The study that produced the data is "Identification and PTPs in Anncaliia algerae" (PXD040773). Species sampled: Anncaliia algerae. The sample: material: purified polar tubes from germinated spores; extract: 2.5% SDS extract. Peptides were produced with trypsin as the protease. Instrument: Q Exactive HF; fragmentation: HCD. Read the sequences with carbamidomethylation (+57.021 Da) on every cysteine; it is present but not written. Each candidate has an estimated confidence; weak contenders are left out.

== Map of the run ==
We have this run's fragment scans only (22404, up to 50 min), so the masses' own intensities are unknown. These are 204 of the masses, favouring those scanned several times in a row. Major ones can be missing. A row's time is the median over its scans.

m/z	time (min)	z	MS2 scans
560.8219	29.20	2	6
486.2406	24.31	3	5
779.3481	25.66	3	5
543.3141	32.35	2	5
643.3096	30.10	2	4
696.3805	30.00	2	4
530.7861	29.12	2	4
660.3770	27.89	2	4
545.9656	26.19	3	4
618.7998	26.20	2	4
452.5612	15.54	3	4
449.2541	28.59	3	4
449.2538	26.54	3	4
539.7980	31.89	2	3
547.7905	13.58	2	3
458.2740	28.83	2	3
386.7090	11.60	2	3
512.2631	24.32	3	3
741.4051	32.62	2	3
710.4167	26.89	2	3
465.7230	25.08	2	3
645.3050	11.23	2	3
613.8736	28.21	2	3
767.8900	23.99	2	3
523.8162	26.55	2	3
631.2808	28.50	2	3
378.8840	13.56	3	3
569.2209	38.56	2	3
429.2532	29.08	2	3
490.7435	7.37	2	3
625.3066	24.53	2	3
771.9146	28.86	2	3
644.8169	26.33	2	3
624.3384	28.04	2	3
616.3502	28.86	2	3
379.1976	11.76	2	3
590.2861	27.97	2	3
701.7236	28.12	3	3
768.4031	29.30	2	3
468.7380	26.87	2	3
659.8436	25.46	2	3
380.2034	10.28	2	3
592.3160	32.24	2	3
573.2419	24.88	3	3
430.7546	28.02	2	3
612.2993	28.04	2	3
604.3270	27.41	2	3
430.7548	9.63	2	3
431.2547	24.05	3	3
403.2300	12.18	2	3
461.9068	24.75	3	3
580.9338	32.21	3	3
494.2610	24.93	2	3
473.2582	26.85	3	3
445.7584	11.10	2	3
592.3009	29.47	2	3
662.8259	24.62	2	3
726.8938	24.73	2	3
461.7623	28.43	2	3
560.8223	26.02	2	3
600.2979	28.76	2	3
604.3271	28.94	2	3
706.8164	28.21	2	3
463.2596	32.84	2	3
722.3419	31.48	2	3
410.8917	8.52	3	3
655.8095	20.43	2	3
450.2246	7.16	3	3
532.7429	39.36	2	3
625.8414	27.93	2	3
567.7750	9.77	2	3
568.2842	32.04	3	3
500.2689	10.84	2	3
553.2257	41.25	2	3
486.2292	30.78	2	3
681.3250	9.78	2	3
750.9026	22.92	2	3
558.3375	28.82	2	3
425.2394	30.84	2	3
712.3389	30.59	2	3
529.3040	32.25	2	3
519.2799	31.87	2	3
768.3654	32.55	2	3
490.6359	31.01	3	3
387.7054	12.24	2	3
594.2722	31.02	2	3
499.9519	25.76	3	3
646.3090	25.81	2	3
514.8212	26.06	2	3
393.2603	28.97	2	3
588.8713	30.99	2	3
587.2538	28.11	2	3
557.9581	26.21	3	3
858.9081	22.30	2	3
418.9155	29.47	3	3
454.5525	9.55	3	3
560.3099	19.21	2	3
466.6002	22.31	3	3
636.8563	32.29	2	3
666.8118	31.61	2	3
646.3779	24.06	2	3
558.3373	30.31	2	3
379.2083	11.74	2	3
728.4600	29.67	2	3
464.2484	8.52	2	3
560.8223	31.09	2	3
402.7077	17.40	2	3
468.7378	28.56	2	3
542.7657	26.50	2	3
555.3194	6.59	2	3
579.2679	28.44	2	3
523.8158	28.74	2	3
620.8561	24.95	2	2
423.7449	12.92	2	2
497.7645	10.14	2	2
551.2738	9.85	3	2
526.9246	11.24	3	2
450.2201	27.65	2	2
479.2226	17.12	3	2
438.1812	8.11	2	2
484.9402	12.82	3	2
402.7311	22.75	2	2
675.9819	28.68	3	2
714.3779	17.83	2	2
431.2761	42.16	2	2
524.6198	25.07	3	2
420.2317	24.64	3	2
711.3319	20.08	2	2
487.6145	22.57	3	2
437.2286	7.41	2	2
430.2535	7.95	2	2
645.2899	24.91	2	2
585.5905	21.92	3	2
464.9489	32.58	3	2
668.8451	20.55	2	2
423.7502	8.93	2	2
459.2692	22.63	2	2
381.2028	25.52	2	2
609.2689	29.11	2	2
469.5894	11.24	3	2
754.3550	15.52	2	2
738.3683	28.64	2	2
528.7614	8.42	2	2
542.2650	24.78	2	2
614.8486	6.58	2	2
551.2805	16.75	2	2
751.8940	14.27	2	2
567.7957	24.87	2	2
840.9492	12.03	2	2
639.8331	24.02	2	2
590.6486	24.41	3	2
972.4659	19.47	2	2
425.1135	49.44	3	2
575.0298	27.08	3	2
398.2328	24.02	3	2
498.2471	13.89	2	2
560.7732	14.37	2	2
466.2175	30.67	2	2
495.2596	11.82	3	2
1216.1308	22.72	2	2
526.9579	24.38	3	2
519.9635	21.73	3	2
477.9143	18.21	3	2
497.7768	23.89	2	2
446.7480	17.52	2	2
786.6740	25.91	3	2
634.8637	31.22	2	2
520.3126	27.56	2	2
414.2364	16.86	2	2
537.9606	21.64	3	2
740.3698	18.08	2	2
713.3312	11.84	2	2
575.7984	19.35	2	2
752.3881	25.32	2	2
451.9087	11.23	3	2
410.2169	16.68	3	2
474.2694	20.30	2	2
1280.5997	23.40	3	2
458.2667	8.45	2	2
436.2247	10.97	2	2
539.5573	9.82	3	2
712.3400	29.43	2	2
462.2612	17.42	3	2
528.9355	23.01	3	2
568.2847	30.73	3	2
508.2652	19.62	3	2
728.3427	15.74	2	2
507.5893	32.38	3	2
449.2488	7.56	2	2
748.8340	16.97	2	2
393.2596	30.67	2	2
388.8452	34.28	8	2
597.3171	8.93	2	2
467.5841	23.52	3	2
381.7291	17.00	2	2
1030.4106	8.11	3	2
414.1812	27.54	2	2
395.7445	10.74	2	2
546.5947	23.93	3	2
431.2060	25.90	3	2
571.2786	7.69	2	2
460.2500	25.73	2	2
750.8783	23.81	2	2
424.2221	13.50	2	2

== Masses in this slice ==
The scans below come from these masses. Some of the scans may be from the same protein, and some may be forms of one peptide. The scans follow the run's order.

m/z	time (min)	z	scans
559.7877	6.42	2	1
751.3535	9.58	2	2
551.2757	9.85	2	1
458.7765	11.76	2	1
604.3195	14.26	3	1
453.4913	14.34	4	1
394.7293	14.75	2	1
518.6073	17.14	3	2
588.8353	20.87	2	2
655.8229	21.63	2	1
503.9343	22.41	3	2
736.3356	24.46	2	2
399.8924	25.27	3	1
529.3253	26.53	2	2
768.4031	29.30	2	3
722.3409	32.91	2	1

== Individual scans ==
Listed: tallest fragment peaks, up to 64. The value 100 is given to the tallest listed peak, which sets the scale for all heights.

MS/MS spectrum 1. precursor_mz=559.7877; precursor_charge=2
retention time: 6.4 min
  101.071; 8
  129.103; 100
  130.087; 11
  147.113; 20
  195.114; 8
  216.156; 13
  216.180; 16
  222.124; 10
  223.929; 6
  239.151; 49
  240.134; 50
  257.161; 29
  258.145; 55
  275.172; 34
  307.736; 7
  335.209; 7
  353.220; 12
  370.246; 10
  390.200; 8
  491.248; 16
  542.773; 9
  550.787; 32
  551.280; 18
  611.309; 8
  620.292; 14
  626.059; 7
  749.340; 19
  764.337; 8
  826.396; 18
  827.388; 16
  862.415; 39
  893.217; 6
Interpreted peaks: 147.113 [y(1) +K], 275.172 [y(2) +Q], 390.200 [y(3) +D], 491.248 [y(4) +T], 620.292 [y(5) +E], 749.340 [y(6) +E], 862.415 [y(7) +L], 257.161 [b(2) +QK], 370.246 [b(3) +L], 129.103 [y(1)-H2O], 130.087 [y(1)-NH3], 258.145 [y(2)-NH3], 239.151 [b(2)-H2O], 240.134 [b(2)-NH3], 353.220 [b(3)-NH3], 611.309 [b(5)-NH3], 826.396 [b(7)-H2O], 827.388 [b(7)-NH3], 101.071 [a(1)], 550.787 [precursor-H2O 2+], 551.280 [precursor-NH3 2+]
Candidate sequences:
1. QKLEETDQK: 0.99
From: Uncharacterized protein (H312_01670, A0A059F1B0)

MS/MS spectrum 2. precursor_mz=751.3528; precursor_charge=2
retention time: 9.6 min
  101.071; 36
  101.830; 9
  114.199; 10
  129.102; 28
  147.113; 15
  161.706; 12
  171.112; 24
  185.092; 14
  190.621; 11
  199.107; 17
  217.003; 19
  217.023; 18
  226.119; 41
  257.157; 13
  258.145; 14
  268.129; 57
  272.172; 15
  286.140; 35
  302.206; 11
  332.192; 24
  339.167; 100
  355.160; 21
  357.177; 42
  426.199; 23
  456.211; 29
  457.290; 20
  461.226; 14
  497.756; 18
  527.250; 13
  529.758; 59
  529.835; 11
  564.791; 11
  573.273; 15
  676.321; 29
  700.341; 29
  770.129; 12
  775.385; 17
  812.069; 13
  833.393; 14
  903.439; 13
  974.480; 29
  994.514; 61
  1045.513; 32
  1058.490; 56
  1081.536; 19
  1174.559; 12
Interpreted peaks: no assignments
Candidate sequences: no reliable match

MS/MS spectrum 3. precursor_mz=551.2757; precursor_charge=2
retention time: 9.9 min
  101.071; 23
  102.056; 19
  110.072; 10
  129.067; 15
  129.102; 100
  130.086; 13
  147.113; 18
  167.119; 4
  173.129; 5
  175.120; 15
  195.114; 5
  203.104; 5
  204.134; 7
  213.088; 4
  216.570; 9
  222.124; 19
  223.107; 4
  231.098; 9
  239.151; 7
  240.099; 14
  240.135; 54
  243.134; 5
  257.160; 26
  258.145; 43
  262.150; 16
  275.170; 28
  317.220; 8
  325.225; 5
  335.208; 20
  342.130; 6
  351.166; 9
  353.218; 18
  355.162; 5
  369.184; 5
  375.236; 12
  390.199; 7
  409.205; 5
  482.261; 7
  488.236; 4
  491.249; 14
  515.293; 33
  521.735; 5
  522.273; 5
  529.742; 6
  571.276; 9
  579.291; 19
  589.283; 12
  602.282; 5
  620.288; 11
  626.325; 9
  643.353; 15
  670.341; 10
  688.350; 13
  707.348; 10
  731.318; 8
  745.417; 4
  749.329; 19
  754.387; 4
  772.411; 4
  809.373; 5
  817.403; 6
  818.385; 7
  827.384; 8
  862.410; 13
Compared with scan 1, this peptide measures about 17.02 Da lighter. Recurring here: scan 1's y(1), y(2), y(3), y(4), y(5), y(6) and y(7). Shifted by that mass: scan 1's b(2) to 240.135, b(3) to 353.218.
Interpreted peaks: 147.113 [y(1) +K], 275.170 [y(2) +Q], 390.199 [y(3) +D], 491.249 [y(4) +T], 620.288 [y(5) +E], 749.329 [y(6) +E], 862.410 [y(7) +L], 240.135 [b(2) +[Gln->pyro-Glu]-QK], 353.218 [b(3) +L], 482.261 [b(4) +E], 827.384 [b(7) +ETD], 129.102 [y(1)-H2O], 130.086 [y(1)-NH3], 257.160 [y(2)-H2O], 258.145 [y(2)-NH3], 602.282 [y(5)-H2O], 731.318 [y(6)-H2O], 222.124 [b(2)-H2O], 223.107 [b(2)-NH3], 335.208 [b(3)-H2O], 809.373 [b(7)-H2O], 325.225 [a(3)], 101.071 [Imm-Q], 102.056 [Imm-E]
Candidate sequences:
1. [Gln->pyro-Glu]-QKLEETDQK: 0.99
From: Uncharacterized protein (H312_01670, A0A059F1B0)

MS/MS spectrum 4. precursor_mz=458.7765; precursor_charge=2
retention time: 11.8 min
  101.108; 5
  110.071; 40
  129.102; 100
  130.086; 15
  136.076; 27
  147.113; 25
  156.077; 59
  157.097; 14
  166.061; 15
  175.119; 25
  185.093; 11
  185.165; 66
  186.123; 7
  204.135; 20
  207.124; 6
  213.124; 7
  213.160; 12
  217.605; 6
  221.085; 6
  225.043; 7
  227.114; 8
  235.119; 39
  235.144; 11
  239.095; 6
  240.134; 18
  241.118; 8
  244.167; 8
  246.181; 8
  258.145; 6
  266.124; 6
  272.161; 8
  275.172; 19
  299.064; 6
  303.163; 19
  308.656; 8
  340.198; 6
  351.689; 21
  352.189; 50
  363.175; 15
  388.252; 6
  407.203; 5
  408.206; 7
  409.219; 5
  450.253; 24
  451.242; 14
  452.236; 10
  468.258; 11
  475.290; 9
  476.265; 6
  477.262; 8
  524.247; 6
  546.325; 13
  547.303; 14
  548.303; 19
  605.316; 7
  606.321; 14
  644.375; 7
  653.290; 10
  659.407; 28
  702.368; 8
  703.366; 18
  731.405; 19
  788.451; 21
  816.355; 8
Interpreted peaks: 147.113 [y(1) +K], 204.135 [y(2) +G], 275.172 [y(3) +A], 388.252 [y(4) +L], 475.290 [y(5) +S], 546.325 [y(6) +A], 659.407 [y(7) +L], 788.451 [y(8) +E], 258.145 [b(2) +KE], 129.102 [y(1)-H2O], 130.086 [y(1)-NH3], 186.123 [y(2)-H2O], 240.134 [b(2)-H2O], 241.118 [b(2)-NH3], 213.124 [b(4)-NH3 2+], 101.108 [a(1)]
Candidate sequences:
1. KELASLAGK: 0.99
From: Ribosomal protein eL8/eL30/eS12/Gadd45 domain-containing protein (H312_00590, A0A059F4B9)

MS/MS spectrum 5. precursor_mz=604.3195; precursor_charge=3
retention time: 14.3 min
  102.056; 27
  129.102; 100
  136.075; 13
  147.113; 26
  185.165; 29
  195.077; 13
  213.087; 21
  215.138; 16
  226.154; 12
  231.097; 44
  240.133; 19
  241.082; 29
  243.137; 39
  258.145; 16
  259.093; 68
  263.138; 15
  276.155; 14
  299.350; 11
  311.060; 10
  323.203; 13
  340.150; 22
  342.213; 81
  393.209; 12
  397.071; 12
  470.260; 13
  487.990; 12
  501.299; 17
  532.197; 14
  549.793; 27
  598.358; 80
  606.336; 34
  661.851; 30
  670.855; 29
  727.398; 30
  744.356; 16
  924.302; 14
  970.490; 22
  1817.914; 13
Interpreted peaks: 147.113 [y(1) +K], 276.155 [y(2) +E], 501.299 [y(4) +PK], 598.358 [y(5) +P], 727.398 [y(6) +E], 549.793 [y(9) 2+ +KEN], 606.336 [y(10) 2+ +I], 670.855 [y(11) 2+ +E], 259.093 [b(2) +EE], 129.102 [y(1)-H2O], 258.145 [y(2)-H2O], 661.851 [y(11)-H2O 2+], 241.082 [b(2)-H2O], 340.150 [b(3)-H2O], 102.056 [a(1)], 231.097 [a(2)], 226.154 [internal-PK]
Candidate sequences:
1. EEVIEIKENEPPKEK: 0.99
From: Uncharacterized protein (H312_01670, A0A059F1B0)

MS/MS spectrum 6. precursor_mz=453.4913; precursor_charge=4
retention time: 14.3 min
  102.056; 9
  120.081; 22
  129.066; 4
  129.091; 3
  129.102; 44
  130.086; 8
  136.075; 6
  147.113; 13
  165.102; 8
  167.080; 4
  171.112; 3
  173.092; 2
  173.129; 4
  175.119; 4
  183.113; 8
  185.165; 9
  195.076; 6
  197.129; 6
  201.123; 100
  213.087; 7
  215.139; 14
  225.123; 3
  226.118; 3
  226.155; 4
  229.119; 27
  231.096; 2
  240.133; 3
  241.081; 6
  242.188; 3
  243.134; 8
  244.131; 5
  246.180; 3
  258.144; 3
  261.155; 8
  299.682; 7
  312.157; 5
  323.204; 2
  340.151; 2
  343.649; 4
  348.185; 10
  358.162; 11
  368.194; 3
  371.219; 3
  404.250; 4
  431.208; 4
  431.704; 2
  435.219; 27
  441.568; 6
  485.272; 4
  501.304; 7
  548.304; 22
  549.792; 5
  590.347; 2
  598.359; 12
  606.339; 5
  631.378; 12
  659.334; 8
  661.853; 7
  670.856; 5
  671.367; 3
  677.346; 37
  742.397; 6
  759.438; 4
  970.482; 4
The same neutral mass as scan 5, at another charge and at about the same time. Recurring here: that scan's y(1), y(4), y(5), y(9) 2+, y(10) 2+ and y(11) 2+.
Interpreted peaks: 147.113 [y(1) +K], 404.250 [y(3) +KE], 501.304 [y(4) +P], 598.359 [y(5) +P], 299.682 [y(5) 2+], 243.134 [y(6) 3+ +E], 970.482 [y(8) +EN], 549.792 [y(9) 2+ +K], 606.339 [y(10) 2+ +I], 670.856 [y(11) 2+ +E], 485.272 [y(12) 3+ +I], 358.162 [b(3) +EEV], 129.102 [y(1)-H2O], 130.086 [y(1)-NH3], 258.144 [y(2)-H2O], 661.853 [y(11)-H2O 2+], 241.081 [b(2)-H2O], 340.151 [b(3)-H2O], 102.056 [a(1)], 231.096 [a(2)]
Candidate sequences:
1. EEVIEIKENEPPKEK: 0.99
From: Uncharacterized protein (H312_01670, A0A059F1B0)

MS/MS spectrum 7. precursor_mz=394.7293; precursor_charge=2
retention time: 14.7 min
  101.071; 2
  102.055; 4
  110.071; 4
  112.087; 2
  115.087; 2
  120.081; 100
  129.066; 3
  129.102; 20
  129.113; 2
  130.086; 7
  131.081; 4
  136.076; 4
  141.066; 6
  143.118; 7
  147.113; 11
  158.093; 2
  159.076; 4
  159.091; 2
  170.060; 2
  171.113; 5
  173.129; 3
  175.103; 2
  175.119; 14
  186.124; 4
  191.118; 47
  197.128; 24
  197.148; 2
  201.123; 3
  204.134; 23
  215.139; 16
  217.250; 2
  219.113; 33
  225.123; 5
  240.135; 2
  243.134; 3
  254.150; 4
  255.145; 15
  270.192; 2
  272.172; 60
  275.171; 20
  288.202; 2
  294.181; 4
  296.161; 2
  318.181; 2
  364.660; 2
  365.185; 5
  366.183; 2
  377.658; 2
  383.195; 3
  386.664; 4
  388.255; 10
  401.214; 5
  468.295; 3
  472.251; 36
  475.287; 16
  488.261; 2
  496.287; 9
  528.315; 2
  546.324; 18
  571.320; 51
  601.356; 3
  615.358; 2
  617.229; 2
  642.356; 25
Compared with scan 4, the neutral mass is about 128.09 Da lighter. The peaks in common include scan 4's y(1), y(2), y(3), y(4), y(5) and y(6).
Interpreted peaks: 147.113 [y(1) +K], 204.134 [y(2) +G], 275.171 [y(3) +A], 388.255 [y(4) +L], 475.287 [y(5) +S], 546.324 [y(6) +A], 243.134 [b(2) +EL], 129.102 [y(1)-H2O], 130.086 [y(1)-NH3], 186.124 [y(2)-H2O], 528.315 [y(6)-H2O], 225.123 [b(2)-H2O], 296.161 [b(3)-H2O], 383.195 [b(4)-H2O], 102.055 [a(1)], 215.139 [a(2)]
Candidate sequences:
1. ELASLAGK: 0.98
From: Ribosomal protein eL8/eL30/eS12/Gadd45 domain-containing protein (H312_00590, A0A059F4B9)

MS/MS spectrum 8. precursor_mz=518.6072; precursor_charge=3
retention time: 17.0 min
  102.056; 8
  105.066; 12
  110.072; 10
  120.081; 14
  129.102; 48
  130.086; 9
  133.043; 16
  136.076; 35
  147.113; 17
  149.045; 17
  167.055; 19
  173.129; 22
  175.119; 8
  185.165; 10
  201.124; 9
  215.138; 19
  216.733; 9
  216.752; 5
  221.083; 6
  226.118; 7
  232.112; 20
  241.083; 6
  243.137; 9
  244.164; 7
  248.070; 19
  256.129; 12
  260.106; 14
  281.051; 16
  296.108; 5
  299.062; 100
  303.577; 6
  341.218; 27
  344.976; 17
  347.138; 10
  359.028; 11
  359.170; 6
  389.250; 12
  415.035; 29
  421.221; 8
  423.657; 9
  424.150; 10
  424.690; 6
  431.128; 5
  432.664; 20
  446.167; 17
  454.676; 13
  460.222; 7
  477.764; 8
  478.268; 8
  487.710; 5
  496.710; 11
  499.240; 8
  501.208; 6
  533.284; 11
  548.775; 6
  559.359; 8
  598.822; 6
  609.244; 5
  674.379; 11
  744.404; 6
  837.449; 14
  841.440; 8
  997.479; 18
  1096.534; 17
Relative to scan 6, this peptide measures about 257.14 Da lighter. Recurring here: that scan's y(1). Shifted by that mass, divided by the ion's charge: that scan's y(4) to 244.164 (y(2) here), y(5) to 341.218 (y(3) here), y(9) 2+ to 421.221 (y(7) 2+ here), y(10) 2+ to 477.764 (y(8) 2+ here).
Interpreted peaks: 147.113 [y(1) +K], 244.164 [y(2) +P], 341.218 [y(3) +P], 841.440 [y(7)], 421.221 [y(7) 2+], 477.764 [y(8) 2+ +I], 598.822 [y(10) 2+ +IE], 129.102 [y(1)-H2O], 130.086 [y(1)-NH3], 533.284 [y(9)-H2O 2+], 241.083 [b(2)-H2O], 102.056 [a(1)], 478.268 [y(8) 2+ 13C]
Candidate sequences:
1. EEVIEIKENEPPK: 0.90
From: Uncharacterized protein (H312_01670, A0A059F1B0)

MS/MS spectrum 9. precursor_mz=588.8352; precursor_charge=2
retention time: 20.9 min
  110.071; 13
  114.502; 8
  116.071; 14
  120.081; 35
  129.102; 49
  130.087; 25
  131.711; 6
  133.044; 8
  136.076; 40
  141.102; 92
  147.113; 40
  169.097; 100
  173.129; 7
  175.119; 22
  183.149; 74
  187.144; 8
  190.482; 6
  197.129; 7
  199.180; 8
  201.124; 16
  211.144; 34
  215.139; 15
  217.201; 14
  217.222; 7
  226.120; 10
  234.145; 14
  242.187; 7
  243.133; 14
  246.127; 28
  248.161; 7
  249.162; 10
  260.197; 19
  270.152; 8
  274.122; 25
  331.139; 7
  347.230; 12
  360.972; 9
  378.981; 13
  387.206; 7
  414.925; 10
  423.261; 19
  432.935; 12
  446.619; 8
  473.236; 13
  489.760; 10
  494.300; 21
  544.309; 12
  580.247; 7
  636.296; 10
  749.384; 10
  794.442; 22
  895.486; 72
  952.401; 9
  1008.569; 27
Interpreted peaks: 147.113 [y(1) +K], 260.197 [y(2) +L], 423.261 [y(3) +Y], 494.300 [y(4) +A], 794.442 [y(7) +SNV], 895.486 [y(8) +T], 1008.569 [y(9) +I], 169.097 [b(2) +AP], 129.102 [y(1)-H2O], 130.087 [y(1)-NH3], 242.187 [y(2)-H2O], 544.309 [y(10)-H2O 2+], 141.102 [a(2)], 183.149 [internal-PI-CO], 187.144 [internal-IT-CO], 197.129 [internal-IT-H2O], 211.144 [internal-PI], 215.139 [internal-IT], 136.076 [Imm-Y]
Candidate sequences:
1. APITSNVAYLK: 0.99
From: CCT-eta (H312_02070, A0A059F060)

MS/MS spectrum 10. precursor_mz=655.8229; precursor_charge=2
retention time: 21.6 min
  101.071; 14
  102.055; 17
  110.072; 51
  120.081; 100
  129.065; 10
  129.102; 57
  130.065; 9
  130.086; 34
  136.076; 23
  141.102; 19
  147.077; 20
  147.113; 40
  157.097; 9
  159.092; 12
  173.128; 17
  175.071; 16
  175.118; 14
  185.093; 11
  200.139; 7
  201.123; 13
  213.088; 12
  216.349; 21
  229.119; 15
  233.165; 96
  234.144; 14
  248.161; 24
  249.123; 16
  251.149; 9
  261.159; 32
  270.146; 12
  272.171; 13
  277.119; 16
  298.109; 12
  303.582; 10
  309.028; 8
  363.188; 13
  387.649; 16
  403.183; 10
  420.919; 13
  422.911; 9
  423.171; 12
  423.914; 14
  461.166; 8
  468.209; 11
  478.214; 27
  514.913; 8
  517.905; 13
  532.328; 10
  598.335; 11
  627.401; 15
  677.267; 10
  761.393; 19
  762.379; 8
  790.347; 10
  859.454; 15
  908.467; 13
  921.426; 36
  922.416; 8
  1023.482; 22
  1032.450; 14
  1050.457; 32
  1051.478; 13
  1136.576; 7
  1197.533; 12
Interpreted peaks: 147.113 [y(1) +K], 234.144 [y(2) +S], 598.335 [y(5) +NHL], 761.393 [y(6) +Y], 908.467 [y(7) +F], 1023.482 [y(8) +D], 1136.576 [y(9) +I], 175.071 [b(2) +SS], 403.183 [b(4) +ID], 129.102 [y(1)-H2O], 130.086 [y(1)-NH3], 270.146 [b(3)-H2O], 147.077 [a(2)], 110.072 [Imm-H], 120.081 [Imm-F], 136.076 [Imm-Y]
Candidate sequences:
1. SSIDFYNHLSK: 0.99
From: Protein transport protein SEC23 (H312_03319, A0A059EWJ3)

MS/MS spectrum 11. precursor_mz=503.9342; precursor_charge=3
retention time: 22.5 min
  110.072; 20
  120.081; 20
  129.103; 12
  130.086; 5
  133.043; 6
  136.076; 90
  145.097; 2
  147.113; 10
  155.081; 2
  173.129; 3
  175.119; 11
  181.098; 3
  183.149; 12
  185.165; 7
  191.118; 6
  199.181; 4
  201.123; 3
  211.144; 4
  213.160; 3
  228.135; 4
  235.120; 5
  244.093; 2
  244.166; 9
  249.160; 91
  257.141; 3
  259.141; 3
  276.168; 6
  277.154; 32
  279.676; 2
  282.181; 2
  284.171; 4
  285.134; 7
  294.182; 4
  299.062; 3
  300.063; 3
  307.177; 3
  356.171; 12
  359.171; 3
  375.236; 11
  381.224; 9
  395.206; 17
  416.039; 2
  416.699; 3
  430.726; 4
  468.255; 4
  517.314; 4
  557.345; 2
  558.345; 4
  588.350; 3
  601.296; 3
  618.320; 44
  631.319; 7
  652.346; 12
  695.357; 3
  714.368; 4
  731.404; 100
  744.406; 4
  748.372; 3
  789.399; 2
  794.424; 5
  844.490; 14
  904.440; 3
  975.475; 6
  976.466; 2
Interpreted peaks: 147.113 [y(1) +K], 284.171 [y(2) +H], 381.224 [y(3) +P], 191.118 [y(3) 2+], 468.255 [y(4) +S], 631.319 [y(5) +Y], 744.406 [y(6) +L], 904.440 [y(7) +C], 975.475 [y(8) +A], 129.103 [y(1)-H2O], 130.086 [y(1)-NH3], 307.177 [b(3)-H2O], 517.314 [b(5)-H2O], 588.350 [b(6)-H2O], 748.372 [b(7)-H2O], 282.181 [internal-PIA], 294.182 [internal-PVP], 110.072 [Imm-H], 133.043 [Imm-C(cam)], 136.076 [Imm-Y]
Candidate sequences:
1. QPVPIACLYSPHK: 0.98
From: Protein transport protein SEC23 (H312_03319, A0A059EWJ3)

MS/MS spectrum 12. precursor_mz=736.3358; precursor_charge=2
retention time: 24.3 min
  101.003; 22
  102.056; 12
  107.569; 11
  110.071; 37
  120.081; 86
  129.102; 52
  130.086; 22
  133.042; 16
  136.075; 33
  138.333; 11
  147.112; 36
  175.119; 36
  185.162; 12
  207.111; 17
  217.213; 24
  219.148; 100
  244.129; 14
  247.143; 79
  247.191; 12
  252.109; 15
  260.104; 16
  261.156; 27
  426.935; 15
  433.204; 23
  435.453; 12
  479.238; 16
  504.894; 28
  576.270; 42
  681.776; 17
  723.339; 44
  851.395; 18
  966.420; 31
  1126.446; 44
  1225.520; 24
Interpreted peaks: 175.119 [y(1) +R], 576.270 [y(5)], 723.339 [y(6) +F], 851.395 [y(7) +Q], 966.420 [y(8) +D], 1126.446 [y(9) +C], 1225.520 [y(10) +V], 247.143 [b(2) +FV], 219.148 [a(2)], 260.104 [internal-VC], 102.056 [Imm-E], 120.081 [Imm-F], 133.042 [Imm-C(cam)]
Candidate sequences:
1. FVVCDQFGSQER: 0.99
From: Protein transport protein SEC23 (H312_03319, A0A059EWJ3)

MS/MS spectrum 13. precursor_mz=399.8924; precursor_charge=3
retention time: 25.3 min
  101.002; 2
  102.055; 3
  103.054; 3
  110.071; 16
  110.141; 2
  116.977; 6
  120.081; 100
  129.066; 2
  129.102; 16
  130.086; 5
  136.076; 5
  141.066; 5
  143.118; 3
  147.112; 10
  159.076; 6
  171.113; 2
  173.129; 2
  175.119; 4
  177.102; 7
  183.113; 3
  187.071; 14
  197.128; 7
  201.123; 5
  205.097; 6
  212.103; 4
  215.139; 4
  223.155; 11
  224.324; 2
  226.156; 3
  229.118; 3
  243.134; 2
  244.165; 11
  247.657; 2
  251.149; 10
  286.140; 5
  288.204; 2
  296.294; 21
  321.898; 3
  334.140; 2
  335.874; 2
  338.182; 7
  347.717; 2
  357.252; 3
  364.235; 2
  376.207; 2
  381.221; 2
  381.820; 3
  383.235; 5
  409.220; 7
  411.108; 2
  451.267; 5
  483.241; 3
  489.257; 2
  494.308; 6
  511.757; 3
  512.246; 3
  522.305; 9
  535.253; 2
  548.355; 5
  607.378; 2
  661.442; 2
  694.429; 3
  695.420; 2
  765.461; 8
Interpreted peaks: 147.112 [y(1) +K], 244.165 [y(2) +P], 357.252 [y(3) +L], 494.308 [y(4) +H], 247.657 [y(4) 2+], 694.429 [y(6) +SI], 347.717 [y(6) 2+], 765.461 [y(7) +A], 383.235 [y(7) 2+], 205.097 [b(2) +FG], 334.140 [b(3) +E], 129.102 [y(1)-H2O], 130.086 [y(1)-NH3], 226.156 [y(2)-H2O], 177.102 [a(2)], 141.066 [internal-AS-H2O], 143.118 [internal-VA-CO], 159.076 [internal-AS], 171.113 [internal-VA], 173.129 [internal-SI-CO], 183.113 [internal-SI-H2O], 187.071 [internal-GE], 201.123 [internal-SI], 223.155 [internal-IH-CO], 229.118 [internal-EV], 251.149 [internal-IH], 286.140 [internal-GEV], 338.182 [internal-SIH], 364.235 [internal-IHL], 409.220 [internal-ASIH], 451.267 [internal-SIHL], 102.055 [Imm-E], 110.071 [Imm-H], 120.081 [Imm-F]
Candidate sequences:
1. FGEVASIHLPK: 0.99
From: RRM domain-containing protein (H312_02179, A0A059F094)

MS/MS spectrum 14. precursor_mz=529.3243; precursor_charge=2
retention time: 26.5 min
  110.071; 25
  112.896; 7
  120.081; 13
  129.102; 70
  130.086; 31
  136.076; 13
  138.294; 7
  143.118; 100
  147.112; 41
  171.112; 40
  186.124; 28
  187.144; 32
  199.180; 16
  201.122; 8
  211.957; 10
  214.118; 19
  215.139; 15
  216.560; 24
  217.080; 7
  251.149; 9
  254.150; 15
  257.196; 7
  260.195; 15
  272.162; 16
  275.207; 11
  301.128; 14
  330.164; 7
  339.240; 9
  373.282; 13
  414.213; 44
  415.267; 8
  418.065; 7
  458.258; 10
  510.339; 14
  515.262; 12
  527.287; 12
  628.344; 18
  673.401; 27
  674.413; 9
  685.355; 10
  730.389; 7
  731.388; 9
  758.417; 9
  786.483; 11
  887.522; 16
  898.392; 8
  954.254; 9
Interpreted peaks: 147.112 [y(1) +K], 260.195 [y(2) +I], 373.282 [y(3) +I], 510.339 [y(4) +H], 673.401 [y(5) +Y], 786.483 [y(6) +L], 887.522 [y(7) +T], 171.112 [b(2) +GL], 272.162 [b(3) +T], 685.355 [b(6) +LYH], 129.102 [y(1)-H2O], 130.086 [y(1)-NH3], 254.150 [b(3)-H2O], 143.118 [a(2)], 187.144 [internal-LT-CO], 215.139 [internal-LT], 251.149 [internal-HI], 301.128 [internal-YH], 414.213 [internal-LYH], 515.262 [internal-TLYH], 110.071 [Imm-H], 136.076 [Imm-Y]
Candidate sequences:
1. GLTLYHIIK: 0.99
From: Uncharacterized protein (H312_01670, A0A059F1B0)

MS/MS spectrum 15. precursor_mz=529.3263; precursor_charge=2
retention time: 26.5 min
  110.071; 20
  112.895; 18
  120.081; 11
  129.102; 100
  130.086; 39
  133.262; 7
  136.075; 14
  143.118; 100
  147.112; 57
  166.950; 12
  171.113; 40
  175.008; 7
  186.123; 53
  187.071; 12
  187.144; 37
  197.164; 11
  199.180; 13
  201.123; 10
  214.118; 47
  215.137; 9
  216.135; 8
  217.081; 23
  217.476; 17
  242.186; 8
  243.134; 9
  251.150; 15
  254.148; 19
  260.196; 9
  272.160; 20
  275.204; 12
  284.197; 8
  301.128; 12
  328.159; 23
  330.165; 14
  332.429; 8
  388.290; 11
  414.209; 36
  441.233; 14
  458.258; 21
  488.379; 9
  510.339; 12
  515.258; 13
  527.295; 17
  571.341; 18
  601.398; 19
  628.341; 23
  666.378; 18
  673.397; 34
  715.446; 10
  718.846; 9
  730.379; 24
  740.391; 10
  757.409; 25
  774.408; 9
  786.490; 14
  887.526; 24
Same precursor as scan 14 and at about the same time. Shared peaks include that scan's b(2), b(3), y(1), y(2), y(4), y(5), y(6) and y(7).
Interpreted peaks: 147.112 [y(1) +K], 260.196 [y(2) +I], 510.339 [y(4) +HI], 673.397 [y(5) +Y], 786.490 [y(6) +L], 887.526 [y(7) +T], 171.113 [b(2) +GL], 272.160 [b(3) +T], 129.102 [y(1)-H2O], 130.086 [y(1)-NH3], 242.186 [y(2)-H2O], 254.148 [b(3)-H2O], 143.118 [a(2)], 515.258 [internal-TLYH], 527.295 [internal-LYHI], 110.071 [Imm-H], 136.075 [Imm-Y]
Candidate sequences:
1. GLTLYHIIK: 0.98
From: Uncharacterized protein (H312_01670, A0A059F1B0)

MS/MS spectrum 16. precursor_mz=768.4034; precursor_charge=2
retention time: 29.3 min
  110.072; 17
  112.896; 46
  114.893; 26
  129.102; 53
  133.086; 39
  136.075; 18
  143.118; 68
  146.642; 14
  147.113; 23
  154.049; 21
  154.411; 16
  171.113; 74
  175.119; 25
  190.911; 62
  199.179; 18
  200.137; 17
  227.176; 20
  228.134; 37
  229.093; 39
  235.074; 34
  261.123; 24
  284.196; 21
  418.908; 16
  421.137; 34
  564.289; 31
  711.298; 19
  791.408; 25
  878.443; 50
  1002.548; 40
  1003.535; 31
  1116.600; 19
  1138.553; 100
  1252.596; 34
Interpreted peaks: 175.119 [y(1) +R], 564.289 [y(4) +NFQ], 791.408 [y(6) +QV], 878.443 [y(7) +S], 1138.553 [y(9) +PY], 1252.596 [y(10) +N], 171.113 [b(2) +AV], 284.196 [b(3) +I], 143.118 [a(2)], 200.137 [internal-IN-CO], 228.134 [internal-IN], 261.123 [internal-PY], 136.075 [Imm-Y]
Candidate sequences:
1. AVINPYSQVNFQR: 0.99
From: Protein transport protein SEC23 (H312_03319, A0A059EWJ3)

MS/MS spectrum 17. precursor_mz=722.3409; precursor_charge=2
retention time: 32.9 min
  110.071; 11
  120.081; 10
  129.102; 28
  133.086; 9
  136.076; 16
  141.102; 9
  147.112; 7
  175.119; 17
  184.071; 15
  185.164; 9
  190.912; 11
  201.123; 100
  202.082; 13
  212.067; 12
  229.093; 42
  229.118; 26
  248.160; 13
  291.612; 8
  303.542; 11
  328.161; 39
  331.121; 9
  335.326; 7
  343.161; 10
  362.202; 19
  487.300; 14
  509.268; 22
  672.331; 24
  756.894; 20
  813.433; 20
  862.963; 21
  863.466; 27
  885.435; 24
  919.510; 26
Interpreted peaks: 147.112 [y(1) +K], 248.160 [y(2) +T], 362.202 [y(3) +N], 509.268 [y(4) +F], 672.331 [y(5) +Y], 885.435 [y(7) +NV], 229.118 [b(2) +DL], 343.161 [b(3) +N], 129.102 [y(1)-H2O], 201.123 [a(2)], 184.071 [internal-NS-H2O], 202.082 [internal-NS], 331.121 [internal-NSE], 120.081 [Imm-F], 136.076 [Imm-Y]
Candidate sequences:
1. DLNSENVYFNTK: 0.99
From: GOLD domain-containing protein (H312_01360, A0A059F2J2)

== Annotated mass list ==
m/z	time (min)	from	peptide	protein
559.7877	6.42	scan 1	QKLEETDQK	Uncharacterized protein (A0A059F1B0)
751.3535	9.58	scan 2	not assigned	-
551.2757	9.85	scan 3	[Gln->pyro-Glu]-QKLEETDQK	Uncharacterized protein (A0A059F1B0)
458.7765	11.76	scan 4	KELASLAGK	Ribosomal protein eL8/eL30/eS12/Gadd45 domain-containing protein (A0A059F4B9)
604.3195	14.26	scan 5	EEVIEIKENEPPKEK	Uncharacterized protein (A0A059F1B0)
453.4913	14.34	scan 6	EEVIEIKENEPPKEK	Uncharacterized protein (A0A059F1B0)
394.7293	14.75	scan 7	ELASLAGK	Ribosomal protein eL8/eL30/eS12/Gadd45 domain-containing protein (A0A059F4B9)
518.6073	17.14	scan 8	EEVIEIKENEPPK	Uncharacterized protein (A0A059F1B0)
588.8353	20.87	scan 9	APITSNVAYLK	CCT-eta (A0A059F060)
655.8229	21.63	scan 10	SSIDFYNHLSK	Protein transport protein SEC23 (A0A059EWJ3)
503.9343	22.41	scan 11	QPVPIACLYSPHK	Protein transport protein SEC23 (A0A059EWJ3)
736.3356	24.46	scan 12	FVVCDQFGSQER	Protein transport protein SEC23 (A0A059EWJ3)
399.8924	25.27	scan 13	FGEVASIHLPK	RRM domain-containing protein (A0A059F094)
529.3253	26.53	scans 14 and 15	GLTLYHIIK	Uncharacterized protein (A0A059F1B0)
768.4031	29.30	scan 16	AVINPYSQVNFQR	Protein transport protein SEC23 (A0A059EWJ3)
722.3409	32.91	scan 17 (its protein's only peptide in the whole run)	DLNSENVYFNTK	GOLD domain-containing protein (A0A059F2J2) (rests on one peptide)

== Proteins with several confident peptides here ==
- Scans 1, 3, 5, 6, 8, 14 and 15: 4 peptides of Uncharacterized protein (H312_01670, A0A059F1B0). These scans cover residues 28-36, 59-67 and 202-216 of its 217 residues.
- Scans 4 and 7: 2 peptides of Ribosomal protein eL8/eL30/eS12/Gadd45 domain-containing protein (H312_00590, A0A059F4B9). These scans cover residues 76-84 of its 118 residues.
- Scans 10, 11, 12 and 16: 4 peptides of Protein transport protein SEC23 (H312_03319, A0A059EWJ3). These scans cover residues 31-43, 62-74, 303-313 and 658-669 of its 704 residues.